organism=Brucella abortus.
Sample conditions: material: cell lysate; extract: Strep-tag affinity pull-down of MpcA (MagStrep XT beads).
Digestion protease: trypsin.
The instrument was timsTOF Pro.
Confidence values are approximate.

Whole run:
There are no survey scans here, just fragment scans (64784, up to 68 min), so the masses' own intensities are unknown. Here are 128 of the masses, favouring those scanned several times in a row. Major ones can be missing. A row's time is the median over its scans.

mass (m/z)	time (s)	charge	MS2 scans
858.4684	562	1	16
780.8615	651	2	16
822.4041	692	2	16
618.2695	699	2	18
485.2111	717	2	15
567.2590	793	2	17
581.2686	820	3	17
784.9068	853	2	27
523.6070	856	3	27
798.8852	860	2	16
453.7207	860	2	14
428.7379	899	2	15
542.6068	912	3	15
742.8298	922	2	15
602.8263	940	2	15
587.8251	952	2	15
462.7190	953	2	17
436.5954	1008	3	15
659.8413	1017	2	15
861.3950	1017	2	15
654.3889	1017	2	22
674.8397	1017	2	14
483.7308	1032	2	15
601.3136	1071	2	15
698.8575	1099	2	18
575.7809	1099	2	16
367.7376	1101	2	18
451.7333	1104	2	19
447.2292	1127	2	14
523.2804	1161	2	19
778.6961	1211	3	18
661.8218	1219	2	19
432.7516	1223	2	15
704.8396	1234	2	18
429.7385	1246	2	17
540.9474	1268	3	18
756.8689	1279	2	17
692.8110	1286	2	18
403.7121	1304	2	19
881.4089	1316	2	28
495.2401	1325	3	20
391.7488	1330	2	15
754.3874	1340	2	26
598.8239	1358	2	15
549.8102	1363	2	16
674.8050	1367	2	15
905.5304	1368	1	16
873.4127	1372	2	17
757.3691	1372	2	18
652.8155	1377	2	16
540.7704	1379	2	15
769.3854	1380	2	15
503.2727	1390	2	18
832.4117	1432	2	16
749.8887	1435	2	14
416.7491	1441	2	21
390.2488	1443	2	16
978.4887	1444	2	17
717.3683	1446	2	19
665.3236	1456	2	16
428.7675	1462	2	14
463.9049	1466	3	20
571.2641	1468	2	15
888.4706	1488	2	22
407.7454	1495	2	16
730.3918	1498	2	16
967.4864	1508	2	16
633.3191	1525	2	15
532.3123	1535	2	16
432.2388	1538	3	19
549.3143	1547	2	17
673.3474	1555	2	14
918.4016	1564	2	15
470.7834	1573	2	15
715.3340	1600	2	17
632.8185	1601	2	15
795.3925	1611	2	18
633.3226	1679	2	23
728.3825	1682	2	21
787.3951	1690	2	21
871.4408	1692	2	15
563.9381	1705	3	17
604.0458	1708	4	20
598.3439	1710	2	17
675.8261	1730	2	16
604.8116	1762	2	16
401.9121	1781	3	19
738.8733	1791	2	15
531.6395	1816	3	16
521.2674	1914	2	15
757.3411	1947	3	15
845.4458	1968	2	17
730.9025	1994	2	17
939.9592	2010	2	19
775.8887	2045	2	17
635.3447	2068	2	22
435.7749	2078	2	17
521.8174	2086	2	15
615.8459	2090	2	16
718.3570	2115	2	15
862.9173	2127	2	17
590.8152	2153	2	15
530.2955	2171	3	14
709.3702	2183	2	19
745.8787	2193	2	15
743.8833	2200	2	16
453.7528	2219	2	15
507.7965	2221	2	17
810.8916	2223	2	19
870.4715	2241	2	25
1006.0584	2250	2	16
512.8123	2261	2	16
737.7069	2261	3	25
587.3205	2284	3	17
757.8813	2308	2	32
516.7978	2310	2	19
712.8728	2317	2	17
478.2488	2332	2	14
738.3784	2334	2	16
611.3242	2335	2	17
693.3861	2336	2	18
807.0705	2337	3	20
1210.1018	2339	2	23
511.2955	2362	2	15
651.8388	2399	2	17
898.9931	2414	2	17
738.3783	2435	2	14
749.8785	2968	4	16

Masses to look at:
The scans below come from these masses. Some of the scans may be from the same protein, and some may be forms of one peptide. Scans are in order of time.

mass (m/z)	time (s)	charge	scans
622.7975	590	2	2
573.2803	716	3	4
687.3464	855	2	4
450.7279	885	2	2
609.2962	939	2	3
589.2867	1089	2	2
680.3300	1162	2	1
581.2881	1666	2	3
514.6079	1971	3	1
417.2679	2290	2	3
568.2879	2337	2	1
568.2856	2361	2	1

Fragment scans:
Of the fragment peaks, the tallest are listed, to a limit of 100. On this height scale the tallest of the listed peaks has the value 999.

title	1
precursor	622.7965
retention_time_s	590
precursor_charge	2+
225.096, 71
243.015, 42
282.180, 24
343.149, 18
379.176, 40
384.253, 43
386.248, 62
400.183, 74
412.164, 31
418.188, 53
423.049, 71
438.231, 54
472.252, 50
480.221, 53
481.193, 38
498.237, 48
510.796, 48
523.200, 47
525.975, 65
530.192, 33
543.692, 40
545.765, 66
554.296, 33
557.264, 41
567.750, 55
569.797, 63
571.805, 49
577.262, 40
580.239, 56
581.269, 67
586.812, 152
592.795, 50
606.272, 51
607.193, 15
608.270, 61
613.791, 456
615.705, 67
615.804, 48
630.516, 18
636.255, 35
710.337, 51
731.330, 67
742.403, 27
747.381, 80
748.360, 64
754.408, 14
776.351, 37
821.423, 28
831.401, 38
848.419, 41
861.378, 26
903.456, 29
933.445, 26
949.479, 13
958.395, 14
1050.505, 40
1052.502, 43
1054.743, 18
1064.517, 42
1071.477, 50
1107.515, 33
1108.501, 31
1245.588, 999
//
Leading candidate: HGTTTGISAEDR (fairly high, 90%)
Assignments: y5+ at 577.26, y7+ at 747.38, y8+ at 848.42, y9+ at 949.48, y10+ at 1050.51, y11+ at 1107.52, b5+ at 498.24, y8-NH3+ at 831.40, y11-NH3++ at 545.77, b4-H2O+ at 379.18, b5-H2O+ at 480.22, precursor-H2O++ at 613.79

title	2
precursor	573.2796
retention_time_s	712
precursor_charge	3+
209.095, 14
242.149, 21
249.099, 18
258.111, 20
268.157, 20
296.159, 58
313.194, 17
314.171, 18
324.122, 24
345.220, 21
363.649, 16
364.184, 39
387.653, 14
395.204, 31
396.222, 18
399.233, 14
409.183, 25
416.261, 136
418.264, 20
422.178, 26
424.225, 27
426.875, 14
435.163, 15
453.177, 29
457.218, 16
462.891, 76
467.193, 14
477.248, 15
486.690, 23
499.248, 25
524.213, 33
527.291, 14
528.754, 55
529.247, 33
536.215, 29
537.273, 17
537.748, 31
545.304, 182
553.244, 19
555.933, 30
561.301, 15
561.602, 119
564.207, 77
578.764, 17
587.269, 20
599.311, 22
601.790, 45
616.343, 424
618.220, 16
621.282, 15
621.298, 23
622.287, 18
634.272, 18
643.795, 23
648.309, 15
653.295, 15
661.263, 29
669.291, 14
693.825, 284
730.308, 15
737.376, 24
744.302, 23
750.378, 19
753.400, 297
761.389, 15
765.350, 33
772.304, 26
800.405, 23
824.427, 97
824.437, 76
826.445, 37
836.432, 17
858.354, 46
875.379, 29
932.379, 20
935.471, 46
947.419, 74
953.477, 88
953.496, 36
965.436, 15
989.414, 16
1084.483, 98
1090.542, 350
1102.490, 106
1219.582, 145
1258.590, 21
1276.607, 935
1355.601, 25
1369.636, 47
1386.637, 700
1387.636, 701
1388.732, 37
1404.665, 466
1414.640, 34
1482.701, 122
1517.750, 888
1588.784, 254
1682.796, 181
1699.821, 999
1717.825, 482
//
Leading candidate: EALQGEHEAHAEAVAR (high, 99%)
Assignments: y3+ at 345.22, y4+ at 416.26, y5+ at 545.30, y6+ at 616.34, y7+ at 753.40, y8+ at 824.44, y9+ at 953.48, y9++ at 477.25, y10+ at 1090.54, y11+ at 1219.58, y12+ at 1276.61, y13+ at 1404.67, y14+ at 1517.75, y15+ at 1588.78, b3+ at 314.17, b5+ at 499.25, b7+ at 765.35, b9+ at 965.44, b10+ at 1102.49, b11++ at 587.27, y4-NH3+ at 399.23, y5-H2O+ at 527.29, y6-NH3+ at 599.31, y9-H2O+ at 935.47, y12-H2O+ at 1258.59, y13-H2O+ at 1386.64, y13-NH3+ at 1387.64, y13-H2O++ at 693.83, y14-H2O++ at 750.38, b3-H2O+ at 296.16, b4-H2O+ at 424.23, b9-H2O+ at 947.42, b10-H2O+ at 1084.48, b13-H2O+ at 1355.60, precursor+ at 1717.83, internal-LQ at 242.15, internal-EAHA at 409.18

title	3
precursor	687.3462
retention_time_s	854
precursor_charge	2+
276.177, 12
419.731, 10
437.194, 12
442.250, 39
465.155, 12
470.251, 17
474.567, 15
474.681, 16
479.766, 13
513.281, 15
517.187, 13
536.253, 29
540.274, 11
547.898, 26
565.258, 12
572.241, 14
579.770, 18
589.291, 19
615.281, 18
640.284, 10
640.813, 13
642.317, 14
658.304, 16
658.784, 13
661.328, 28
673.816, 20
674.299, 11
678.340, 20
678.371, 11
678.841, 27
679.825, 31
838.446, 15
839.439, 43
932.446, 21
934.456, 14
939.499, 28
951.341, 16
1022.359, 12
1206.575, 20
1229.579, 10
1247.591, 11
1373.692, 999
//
Leading candidate: RIGDAPVETC[+57.0215]AGK (fairly high, 90%)
Assignments: y5+ at 536.25, b5+ at 513.28, b8+ at 838.45, b8++ at 419.73, b9+ at 939.50, b9++ at 470.25, precursor-H2O++ at 678.34, precursor-NH3++ at 678.84, precursor+ at 1373.69

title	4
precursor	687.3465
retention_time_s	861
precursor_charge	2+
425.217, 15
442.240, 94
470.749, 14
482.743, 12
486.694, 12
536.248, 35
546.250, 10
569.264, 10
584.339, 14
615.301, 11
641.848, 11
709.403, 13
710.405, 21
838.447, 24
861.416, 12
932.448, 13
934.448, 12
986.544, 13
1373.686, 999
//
Leading candidate: RIGDAPVETC[+57.0215]AGK (fairly high, 90%)
Assignments: y5+ at 536.25, y8+ at 861.42, y9+ at 932.45, b4+ at 442.24, b7+ at 709.40, b8+ at 838.45, b4-NH3+ at 425.22, precursor+ at 1373.69

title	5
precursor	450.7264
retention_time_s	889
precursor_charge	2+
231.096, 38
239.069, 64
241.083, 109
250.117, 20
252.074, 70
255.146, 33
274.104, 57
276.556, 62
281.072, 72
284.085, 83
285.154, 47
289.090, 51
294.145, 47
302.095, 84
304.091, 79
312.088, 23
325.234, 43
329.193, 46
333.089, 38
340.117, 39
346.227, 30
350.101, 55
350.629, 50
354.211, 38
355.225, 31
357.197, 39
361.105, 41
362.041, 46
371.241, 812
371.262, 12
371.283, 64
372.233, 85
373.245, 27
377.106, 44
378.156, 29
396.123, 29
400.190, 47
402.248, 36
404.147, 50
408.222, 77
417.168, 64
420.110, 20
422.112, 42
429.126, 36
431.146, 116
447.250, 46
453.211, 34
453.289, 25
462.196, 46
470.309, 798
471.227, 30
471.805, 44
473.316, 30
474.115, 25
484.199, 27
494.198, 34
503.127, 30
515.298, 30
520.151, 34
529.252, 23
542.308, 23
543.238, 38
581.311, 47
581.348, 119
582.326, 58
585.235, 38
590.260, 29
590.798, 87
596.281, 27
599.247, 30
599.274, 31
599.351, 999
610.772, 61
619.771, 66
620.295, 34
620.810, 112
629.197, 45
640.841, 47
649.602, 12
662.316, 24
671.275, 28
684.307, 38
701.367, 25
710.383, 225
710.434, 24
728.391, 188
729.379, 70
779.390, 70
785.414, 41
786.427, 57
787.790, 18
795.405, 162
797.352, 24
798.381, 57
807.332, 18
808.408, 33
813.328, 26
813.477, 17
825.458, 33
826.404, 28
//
Leading candidate: DGEEVPVR (high, 99%)
Assignments: y3+ at 371.24, y4+ at 470.31, y5+ at 599.35, y6+ at 728.39, y7+ at 785.41, b3+ at 302.10, b4+ at 431.15, y3-NH3+ at 354.21, y4-NH3+ at 453.29, y5-H2O+ at 581.35, y5-NH3+ at 582.33, y6-H2O+ at 710.38, b3-H2O+ at 284.09, a3+ at 274.10

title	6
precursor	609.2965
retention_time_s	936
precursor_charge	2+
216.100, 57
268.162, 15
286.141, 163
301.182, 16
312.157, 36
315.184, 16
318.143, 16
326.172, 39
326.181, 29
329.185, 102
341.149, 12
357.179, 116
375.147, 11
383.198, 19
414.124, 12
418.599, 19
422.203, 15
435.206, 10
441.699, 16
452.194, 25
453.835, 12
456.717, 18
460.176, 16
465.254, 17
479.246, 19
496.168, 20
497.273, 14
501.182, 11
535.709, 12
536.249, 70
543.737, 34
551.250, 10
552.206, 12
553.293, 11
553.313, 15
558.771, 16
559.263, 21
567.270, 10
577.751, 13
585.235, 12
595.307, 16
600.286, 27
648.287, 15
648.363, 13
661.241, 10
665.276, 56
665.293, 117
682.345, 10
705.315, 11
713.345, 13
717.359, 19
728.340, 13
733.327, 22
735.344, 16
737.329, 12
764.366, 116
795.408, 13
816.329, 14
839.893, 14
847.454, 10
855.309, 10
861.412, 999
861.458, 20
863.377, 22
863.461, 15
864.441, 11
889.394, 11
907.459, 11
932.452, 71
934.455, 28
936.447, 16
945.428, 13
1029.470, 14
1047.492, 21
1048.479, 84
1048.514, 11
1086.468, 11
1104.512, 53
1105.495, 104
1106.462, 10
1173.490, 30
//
Compared with scan 3, the neutral mass is about 156.10 Da lighter. Shared peaks include that scan's y5+. Moved by the same mass: scan 3's b5+ to 357.18 (b4+ here), b8+ to 682.35 (b7+ here).
Leading candidate: IGDAPVETC[+57.0215]AGK (high, 99%)
Assignments: y4+ at 435.21, y5+ at 536.25, y6+ at 665.29, y7+ at 764.37, y8+ at 861.41, y9+ at 932.45, y10+ at 1047.49, y11+ at 1104.51, b3+ at 286.14, b4+ at 357.18, b6+ at 553.29, b7+ at 682.35, y8-H2O++ at 422.20, y10-H2O+ at 1029.47, y11-H2O+ at 1086.47, y11-H2O++ at 543.74, a4+ at 329.19, precursor-H2O++ at 600.29, internal-PVE at 326.17, internal-GDAP at 341.15

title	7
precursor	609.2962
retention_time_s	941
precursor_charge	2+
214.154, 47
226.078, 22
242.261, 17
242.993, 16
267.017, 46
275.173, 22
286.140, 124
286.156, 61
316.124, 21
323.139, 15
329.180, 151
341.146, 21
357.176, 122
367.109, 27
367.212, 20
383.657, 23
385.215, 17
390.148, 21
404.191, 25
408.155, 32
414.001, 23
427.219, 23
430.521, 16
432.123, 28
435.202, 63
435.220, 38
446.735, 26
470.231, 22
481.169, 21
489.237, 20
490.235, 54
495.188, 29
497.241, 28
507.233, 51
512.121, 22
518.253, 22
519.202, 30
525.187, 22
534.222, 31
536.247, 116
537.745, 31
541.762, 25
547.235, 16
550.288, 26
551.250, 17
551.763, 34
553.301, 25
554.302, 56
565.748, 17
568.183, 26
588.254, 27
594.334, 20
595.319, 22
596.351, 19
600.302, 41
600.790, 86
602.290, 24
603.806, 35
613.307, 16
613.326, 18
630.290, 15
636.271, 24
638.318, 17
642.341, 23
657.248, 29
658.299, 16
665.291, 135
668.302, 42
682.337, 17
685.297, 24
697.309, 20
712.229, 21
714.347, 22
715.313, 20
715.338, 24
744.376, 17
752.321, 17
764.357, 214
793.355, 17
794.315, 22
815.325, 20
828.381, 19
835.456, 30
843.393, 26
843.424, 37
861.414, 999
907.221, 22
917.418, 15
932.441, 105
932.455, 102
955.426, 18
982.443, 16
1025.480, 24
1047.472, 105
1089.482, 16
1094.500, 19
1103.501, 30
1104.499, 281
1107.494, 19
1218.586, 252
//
Same precursor as scan 6 and at about the same time. The peaks in common include that scan's y4+, y5+, y6+, y7+, y8+, y9+, y10+ and y11+.
Leading candidate: IGDAPVETC[+57.0215]AGK (high, 99%)
Assignments: y3+ at 275.17, y4+ at 435.20, y5+ at 536.25, y6+ at 665.29, y7+ at 764.36, y8+ at 861.41, y9+ at 932.46, y10+ at 1047.47, y11+ at 1104.50, b3+ at 286.14, b4+ at 357.18, b6+ at 553.30, b7+ at 682.34, y8-H2O+ at 843.39, a4+ at 329.18, precursor-H2O++ at 600.30, precursor-NH3++ at 600.79, internal-GDAP at 341.15, internal-PVET at 427.22

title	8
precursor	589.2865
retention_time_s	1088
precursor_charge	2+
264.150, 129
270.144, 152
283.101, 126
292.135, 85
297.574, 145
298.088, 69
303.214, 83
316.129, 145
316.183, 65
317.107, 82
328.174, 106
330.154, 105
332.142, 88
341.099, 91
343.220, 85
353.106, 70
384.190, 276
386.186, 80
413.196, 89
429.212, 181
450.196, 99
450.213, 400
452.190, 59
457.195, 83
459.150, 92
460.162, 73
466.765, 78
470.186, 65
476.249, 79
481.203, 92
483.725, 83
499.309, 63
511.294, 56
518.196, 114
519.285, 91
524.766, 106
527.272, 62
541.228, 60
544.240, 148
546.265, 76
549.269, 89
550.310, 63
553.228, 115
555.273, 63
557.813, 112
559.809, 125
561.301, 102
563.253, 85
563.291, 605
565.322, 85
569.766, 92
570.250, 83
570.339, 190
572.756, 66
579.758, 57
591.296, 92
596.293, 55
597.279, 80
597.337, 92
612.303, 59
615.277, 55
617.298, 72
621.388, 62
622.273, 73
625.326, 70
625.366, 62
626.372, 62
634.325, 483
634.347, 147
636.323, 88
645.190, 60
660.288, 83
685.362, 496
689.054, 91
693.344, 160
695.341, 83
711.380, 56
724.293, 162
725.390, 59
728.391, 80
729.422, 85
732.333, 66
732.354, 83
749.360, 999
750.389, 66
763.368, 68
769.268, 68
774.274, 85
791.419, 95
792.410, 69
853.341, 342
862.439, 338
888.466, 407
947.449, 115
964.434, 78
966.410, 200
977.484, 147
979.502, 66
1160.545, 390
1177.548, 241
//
Leading candidate: GGSNLDAIM[+15.9949]QR (high, 99%)
Assignments: y3+ at 450.21, y4+ at 563.29, y5+ at 634.33, y6+ at 749.36, y7+ at 862.44, b4+ at 316.13, b5+ at 429.21, b6+ at 544.24, b7+ at 615.28, y4-NH3+ at 546.27, y5-CH4SO+ at 570.34, y5-NH3+ at 617.30, y6-CH4SO+ at 685.36, y6-NH3+ at 732.33

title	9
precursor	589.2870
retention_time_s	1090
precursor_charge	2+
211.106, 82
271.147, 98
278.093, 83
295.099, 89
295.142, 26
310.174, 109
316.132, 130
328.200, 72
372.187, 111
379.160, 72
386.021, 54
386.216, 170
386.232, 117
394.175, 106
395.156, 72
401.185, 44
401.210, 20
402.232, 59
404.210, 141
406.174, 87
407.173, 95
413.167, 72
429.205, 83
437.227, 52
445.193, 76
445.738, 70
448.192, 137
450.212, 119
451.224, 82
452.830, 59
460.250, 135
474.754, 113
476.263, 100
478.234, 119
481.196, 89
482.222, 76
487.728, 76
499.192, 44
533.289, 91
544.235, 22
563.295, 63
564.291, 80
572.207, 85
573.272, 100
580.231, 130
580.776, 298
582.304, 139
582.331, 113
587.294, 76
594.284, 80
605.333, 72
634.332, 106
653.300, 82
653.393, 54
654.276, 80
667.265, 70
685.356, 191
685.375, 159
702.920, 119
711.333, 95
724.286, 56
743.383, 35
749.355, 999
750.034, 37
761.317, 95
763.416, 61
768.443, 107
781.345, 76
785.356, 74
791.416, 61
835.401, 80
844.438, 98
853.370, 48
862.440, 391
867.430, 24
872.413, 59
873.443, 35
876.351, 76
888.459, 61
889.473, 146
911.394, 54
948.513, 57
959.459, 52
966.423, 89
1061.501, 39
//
The same precursor as scan 8 and at about the same time. Recurring here: scan 8's b5+, b6+, y3+, y4+, y5+, y6+ and y7+.
Leading candidate: GGSNLDAIM[+15.9949]QR (high, 99%)
Assignments: y3+ at 450.21, y4+ at 563.30, y5+ at 634.33, y6+ at 749.36, y7+ at 862.44, b5+ at 429.21, b6+ at 544.24, y3-CH4SO+ at 386.22, y6-CH4SO+ at 685.36, y7-H2O+ at 844.44, y8-NH3+ at 959.46, b8-NH3+ at 711.33, a5+ at 401.21, precursor-NH3++ at 580.78, internal-GSNL at 372.19

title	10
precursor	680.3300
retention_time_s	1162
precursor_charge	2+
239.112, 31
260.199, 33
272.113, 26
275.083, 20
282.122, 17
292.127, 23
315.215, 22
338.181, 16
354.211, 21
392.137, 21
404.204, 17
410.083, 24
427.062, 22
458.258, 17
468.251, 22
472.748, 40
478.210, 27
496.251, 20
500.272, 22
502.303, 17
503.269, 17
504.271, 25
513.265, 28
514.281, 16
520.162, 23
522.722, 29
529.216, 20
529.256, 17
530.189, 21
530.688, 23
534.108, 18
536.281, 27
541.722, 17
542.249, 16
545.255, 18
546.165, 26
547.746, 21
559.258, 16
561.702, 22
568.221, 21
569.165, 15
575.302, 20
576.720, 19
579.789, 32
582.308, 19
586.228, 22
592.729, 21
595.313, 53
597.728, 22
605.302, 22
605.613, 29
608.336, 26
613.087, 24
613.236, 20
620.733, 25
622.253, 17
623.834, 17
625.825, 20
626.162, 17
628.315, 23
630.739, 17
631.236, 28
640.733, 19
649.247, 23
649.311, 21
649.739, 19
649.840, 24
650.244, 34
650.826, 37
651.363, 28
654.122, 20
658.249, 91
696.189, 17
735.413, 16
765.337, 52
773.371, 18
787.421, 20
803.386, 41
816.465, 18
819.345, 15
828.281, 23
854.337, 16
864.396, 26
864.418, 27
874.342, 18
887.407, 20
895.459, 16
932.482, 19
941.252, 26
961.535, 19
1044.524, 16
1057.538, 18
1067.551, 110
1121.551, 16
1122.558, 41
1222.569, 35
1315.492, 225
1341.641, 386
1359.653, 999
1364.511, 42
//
Leading candidate: HTSGIVC[+57.0215]TPMTR (fairly high, 90%)
Assignments: y5+ at 605.30, y6+ at 765.34, y7+ at 864.40, y10+ at 1121.55, y11+ at 1222.57, b2+ at 239.11, b5+ at 496.25, b6+ at 595.31, a5+ at 468.25

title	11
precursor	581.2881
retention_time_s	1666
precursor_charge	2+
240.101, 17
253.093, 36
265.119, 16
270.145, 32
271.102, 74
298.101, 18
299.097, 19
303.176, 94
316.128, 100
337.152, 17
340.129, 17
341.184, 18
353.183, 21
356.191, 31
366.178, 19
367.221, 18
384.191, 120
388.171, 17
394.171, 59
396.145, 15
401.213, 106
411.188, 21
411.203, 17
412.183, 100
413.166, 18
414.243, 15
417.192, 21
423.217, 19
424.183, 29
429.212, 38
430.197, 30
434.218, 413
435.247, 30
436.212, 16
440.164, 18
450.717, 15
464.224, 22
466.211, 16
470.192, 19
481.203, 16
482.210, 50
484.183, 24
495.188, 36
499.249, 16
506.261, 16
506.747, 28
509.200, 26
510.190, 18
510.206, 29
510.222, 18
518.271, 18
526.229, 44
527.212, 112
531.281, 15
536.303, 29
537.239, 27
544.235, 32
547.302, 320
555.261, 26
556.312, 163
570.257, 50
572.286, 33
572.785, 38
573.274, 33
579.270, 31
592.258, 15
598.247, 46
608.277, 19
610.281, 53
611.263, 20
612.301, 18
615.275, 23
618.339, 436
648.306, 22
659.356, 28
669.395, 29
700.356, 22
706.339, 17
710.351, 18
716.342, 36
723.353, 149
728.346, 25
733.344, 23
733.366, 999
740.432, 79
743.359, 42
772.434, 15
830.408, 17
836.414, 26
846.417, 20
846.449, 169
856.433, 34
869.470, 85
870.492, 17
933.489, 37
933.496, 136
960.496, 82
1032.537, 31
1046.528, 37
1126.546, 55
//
Against scan 8, the neutral mass is about 16.00 Da lighter. Recurring here: that scan's b4+, b5+, b6+ and b7+. Moved by the same mass: scan 8's y3+ to 434.22, y4+ to 547.30, y5+ to 618.34, y6+ to 733.37, y7+ to 846.45.
Leading candidate: GGSNLDAIMQR (high, 99%)
Assignments: y2+ at 303.18, y3+ at 434.22, y4+ at 547.30, y5+ at 618.34, y6+ at 733.37, y7+ at 846.45, y8+ at 960.50, b4+ at 316.13, b5+ at 429.21, b6+ at 544.24, b7+ at 615.28, y3-NH3+ at 417.19, y6-NH3+ at 716.34, b4-NH3+ at 299.10, b5-H2O+ at 411.20, b5-NH3+ at 412.18, b6-H2O+ at 526.23, b6-NH3+ at 527.21, b7-NH3+ at 598.25, b8-H2O+ at 710.35, a5+ at 401.21, precursor-H2O++ at 572.29, internal-SNLD at 430.20, precursor-H2O++ 13C at 572.79

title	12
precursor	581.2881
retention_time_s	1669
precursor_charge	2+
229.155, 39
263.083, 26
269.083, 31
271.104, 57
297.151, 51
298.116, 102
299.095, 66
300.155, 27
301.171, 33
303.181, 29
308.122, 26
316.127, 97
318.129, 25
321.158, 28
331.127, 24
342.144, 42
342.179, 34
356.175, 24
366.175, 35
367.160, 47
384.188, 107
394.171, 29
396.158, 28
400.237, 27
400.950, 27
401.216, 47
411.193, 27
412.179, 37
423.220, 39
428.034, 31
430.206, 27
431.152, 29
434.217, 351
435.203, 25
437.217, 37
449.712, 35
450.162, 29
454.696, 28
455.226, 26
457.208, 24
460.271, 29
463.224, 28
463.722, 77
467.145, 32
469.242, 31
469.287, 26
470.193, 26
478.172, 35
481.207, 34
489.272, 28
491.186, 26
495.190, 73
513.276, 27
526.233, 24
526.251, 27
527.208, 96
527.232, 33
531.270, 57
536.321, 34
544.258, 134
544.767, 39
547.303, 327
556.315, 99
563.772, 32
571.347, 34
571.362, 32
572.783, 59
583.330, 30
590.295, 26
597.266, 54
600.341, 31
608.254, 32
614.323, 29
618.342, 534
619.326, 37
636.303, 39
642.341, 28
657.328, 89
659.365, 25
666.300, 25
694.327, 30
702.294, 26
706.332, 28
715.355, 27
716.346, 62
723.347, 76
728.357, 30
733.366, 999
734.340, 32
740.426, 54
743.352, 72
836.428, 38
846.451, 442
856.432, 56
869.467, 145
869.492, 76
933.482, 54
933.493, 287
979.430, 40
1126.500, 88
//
Same precursor as scan 11 and at about the same time. The peaks in common include that scan's b4+, y2+, y3+, y4+, y5+, y6+ and y7+.
Leading candidate: GGSNLDAIMQR (high, 98%)
Assignments: y2+ at 303.18, y3+ at 434.22, y4+ at 547.30, y5+ at 618.34, y6+ at 733.37, y7+ at 846.45, b4+ at 316.13, b8+ at 728.36, y6-H2O+ at 715.36, y6-NH3+ at 716.35, y10-NH3++ at 544.26, b4-H2O+ at 298.12, b4-NH3+ at 299.10, b5-H2O+ at 411.19, b5-NH3+ at 412.18, b6-H2O+ at 526.23, b6-NH3+ at 527.21, b7-H2O+ at 597.27, precursor-NH3++ at 572.78, internal-LDA at 300.16

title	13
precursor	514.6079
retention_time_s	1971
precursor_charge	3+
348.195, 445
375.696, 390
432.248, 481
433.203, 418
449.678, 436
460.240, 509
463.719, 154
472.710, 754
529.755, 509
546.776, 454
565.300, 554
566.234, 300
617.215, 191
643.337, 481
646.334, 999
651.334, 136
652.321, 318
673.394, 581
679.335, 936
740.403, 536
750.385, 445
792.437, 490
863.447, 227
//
Leading candidate: LHREDVLNDVFGK (fairly high, 90%)
Assignments: y5+ at 565.30, y6+ at 679.34, y7+ at 792.44, y11++ at 646.33, b6+ at 750.39, b6++ at 375.70, b7++ at 432.25, b9++ at 546.78

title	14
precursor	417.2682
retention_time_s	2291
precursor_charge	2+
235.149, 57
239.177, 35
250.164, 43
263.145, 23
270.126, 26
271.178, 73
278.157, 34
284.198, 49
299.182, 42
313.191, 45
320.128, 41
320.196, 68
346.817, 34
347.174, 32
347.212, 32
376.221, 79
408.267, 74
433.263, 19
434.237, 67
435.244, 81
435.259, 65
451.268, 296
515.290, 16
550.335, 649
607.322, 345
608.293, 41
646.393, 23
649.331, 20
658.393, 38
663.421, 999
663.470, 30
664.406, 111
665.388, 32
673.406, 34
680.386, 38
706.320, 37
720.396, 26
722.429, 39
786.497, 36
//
Leading candidate: GILVYLR (high, 98%)
Assignments: y3+ at 451.27, y4+ at 550.34, y5+ at 663.42, b3+ at 284.20, y2-NH3+ at 271.18, y3-NH3+ at 434.24, y5-NH3+ at 646.39, precursor-H2O++ at 408.27, internal-LVY at 376.22

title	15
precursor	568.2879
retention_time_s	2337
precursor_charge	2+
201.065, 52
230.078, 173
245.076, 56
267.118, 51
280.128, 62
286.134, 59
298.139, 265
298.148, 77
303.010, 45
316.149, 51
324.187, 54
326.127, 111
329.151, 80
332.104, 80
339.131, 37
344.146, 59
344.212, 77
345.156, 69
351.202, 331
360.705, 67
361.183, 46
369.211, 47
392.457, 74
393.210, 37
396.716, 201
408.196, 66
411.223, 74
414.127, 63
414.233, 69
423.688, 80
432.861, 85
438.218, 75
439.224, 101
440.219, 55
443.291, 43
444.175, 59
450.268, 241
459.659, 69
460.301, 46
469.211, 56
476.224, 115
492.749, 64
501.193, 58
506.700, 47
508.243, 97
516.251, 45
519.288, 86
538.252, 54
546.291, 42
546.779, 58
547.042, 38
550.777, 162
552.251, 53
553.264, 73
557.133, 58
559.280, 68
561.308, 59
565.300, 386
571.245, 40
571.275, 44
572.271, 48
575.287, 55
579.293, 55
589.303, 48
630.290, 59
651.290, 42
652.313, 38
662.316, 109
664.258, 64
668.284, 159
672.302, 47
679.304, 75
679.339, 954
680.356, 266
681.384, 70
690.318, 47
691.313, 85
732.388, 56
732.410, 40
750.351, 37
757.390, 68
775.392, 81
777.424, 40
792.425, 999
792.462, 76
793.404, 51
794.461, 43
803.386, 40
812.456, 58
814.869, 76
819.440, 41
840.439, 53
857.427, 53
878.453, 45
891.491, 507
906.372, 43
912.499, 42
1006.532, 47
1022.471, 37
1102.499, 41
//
Relative to scan 13, this peptide measures about 406.24 Da lighter. The peaks in common include scan 13's y5+, y6+ and y7+. Shifted by that mass: that scan's b6+ to 344.15 (b3+ here).
Leading candidate: EDVLNDVFGK (high, 99%)
Assignments: y3+ at 351.20, y4+ at 450.27, y5+ at 565.30, y6+ at 679.34, y7+ at 792.43, y7++ at 396.72, y8+ at 891.49, y9+ at 1006.53, b2+ at 245.08, b3+ at 344.15, b5+ at 571.28, y6-NH3+ at 662.32, y7-NH3+ at 775.39, b4-H2O+ at 439.22, b5-H2O+ at 553.26, b6-H2O+ at 668.28, a3+ at 316.15, precursor-H2O++ at 559.28, internal-ND at 230.08

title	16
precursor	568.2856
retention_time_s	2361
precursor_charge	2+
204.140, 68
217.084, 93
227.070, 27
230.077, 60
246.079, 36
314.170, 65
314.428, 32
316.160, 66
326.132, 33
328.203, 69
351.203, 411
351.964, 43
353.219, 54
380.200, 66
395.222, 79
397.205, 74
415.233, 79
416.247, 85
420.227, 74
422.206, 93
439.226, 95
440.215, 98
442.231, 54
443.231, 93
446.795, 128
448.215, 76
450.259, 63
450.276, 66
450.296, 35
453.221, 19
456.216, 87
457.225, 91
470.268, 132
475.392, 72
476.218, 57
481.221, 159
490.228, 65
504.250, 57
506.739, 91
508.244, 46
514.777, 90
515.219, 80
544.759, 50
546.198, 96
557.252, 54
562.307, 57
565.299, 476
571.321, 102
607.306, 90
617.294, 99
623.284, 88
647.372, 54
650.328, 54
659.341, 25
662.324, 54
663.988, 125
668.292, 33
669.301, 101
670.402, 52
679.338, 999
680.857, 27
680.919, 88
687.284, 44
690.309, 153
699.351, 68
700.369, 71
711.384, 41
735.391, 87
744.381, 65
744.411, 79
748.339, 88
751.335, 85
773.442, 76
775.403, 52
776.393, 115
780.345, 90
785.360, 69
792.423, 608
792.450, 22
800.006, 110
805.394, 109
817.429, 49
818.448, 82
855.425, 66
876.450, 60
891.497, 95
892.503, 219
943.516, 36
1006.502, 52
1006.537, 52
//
The same precursor as scan 15 and at about the same time. Shared peaks include scan 15's y3+, y4+, y5+, y6+, y7+, y8+ and y9+.
Leading candidate: EDVLNDVFGK (high, 99%)
Assignments: y3+ at 351.20, y4+ at 450.28, y5+ at 565.30, y6+ at 679.34, y7+ at 792.42, y8+ at 891.50, y9+ at 1006.54, b4+ at 457.23, b7+ at 785.36, y6-NH3+ at 662.32, y7-NH3+ at 775.40, b2-H2O+ at 227.07, b3-H2O+ at 326.13, b4-H2O+ at 439.23, b6-H2O+ at 668.29, a2+ at 217.08, internal-DVLN at 442.23, internal-NDVF at 476.22

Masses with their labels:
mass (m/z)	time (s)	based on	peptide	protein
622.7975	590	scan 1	HGTTTGISAEDR	ribB
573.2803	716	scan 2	EALQGEHEAHAEAVAR	ribB
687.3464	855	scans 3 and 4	RIGDAPVETC[+57.0215]AGK	ribB
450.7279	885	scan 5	DGEEVPVR	ribB
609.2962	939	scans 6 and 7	IGDAPVETC[+57.0215]AGK	ribB
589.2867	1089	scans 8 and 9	GGSNLDAIM[+15.9949]QR	ribB
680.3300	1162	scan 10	HTSGIVC[+57.0215]TPMTR	ribB
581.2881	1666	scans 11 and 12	GGSNLDAIMQR	ribB
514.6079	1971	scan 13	LHREDVLNDVFGK	ribB
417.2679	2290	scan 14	GILVYLR	ribB
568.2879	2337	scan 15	EDVLNDVFGK	ribB
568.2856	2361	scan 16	EDVLNDVFGK	ribB

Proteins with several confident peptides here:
- Scans 1, 2, 3, 4, 5, 6, 7, 8, 9, 10, 11, 12, 13, 14, 15 and 16: 10 peptides of 3,4-dihydroxy-2-butanone 4-phosphate synthase (ribB, Q2YMF7). These scans cover residues 53-64, 95-106, 210-222, 247-278, 285-291 and 308-323 of its 371 residues.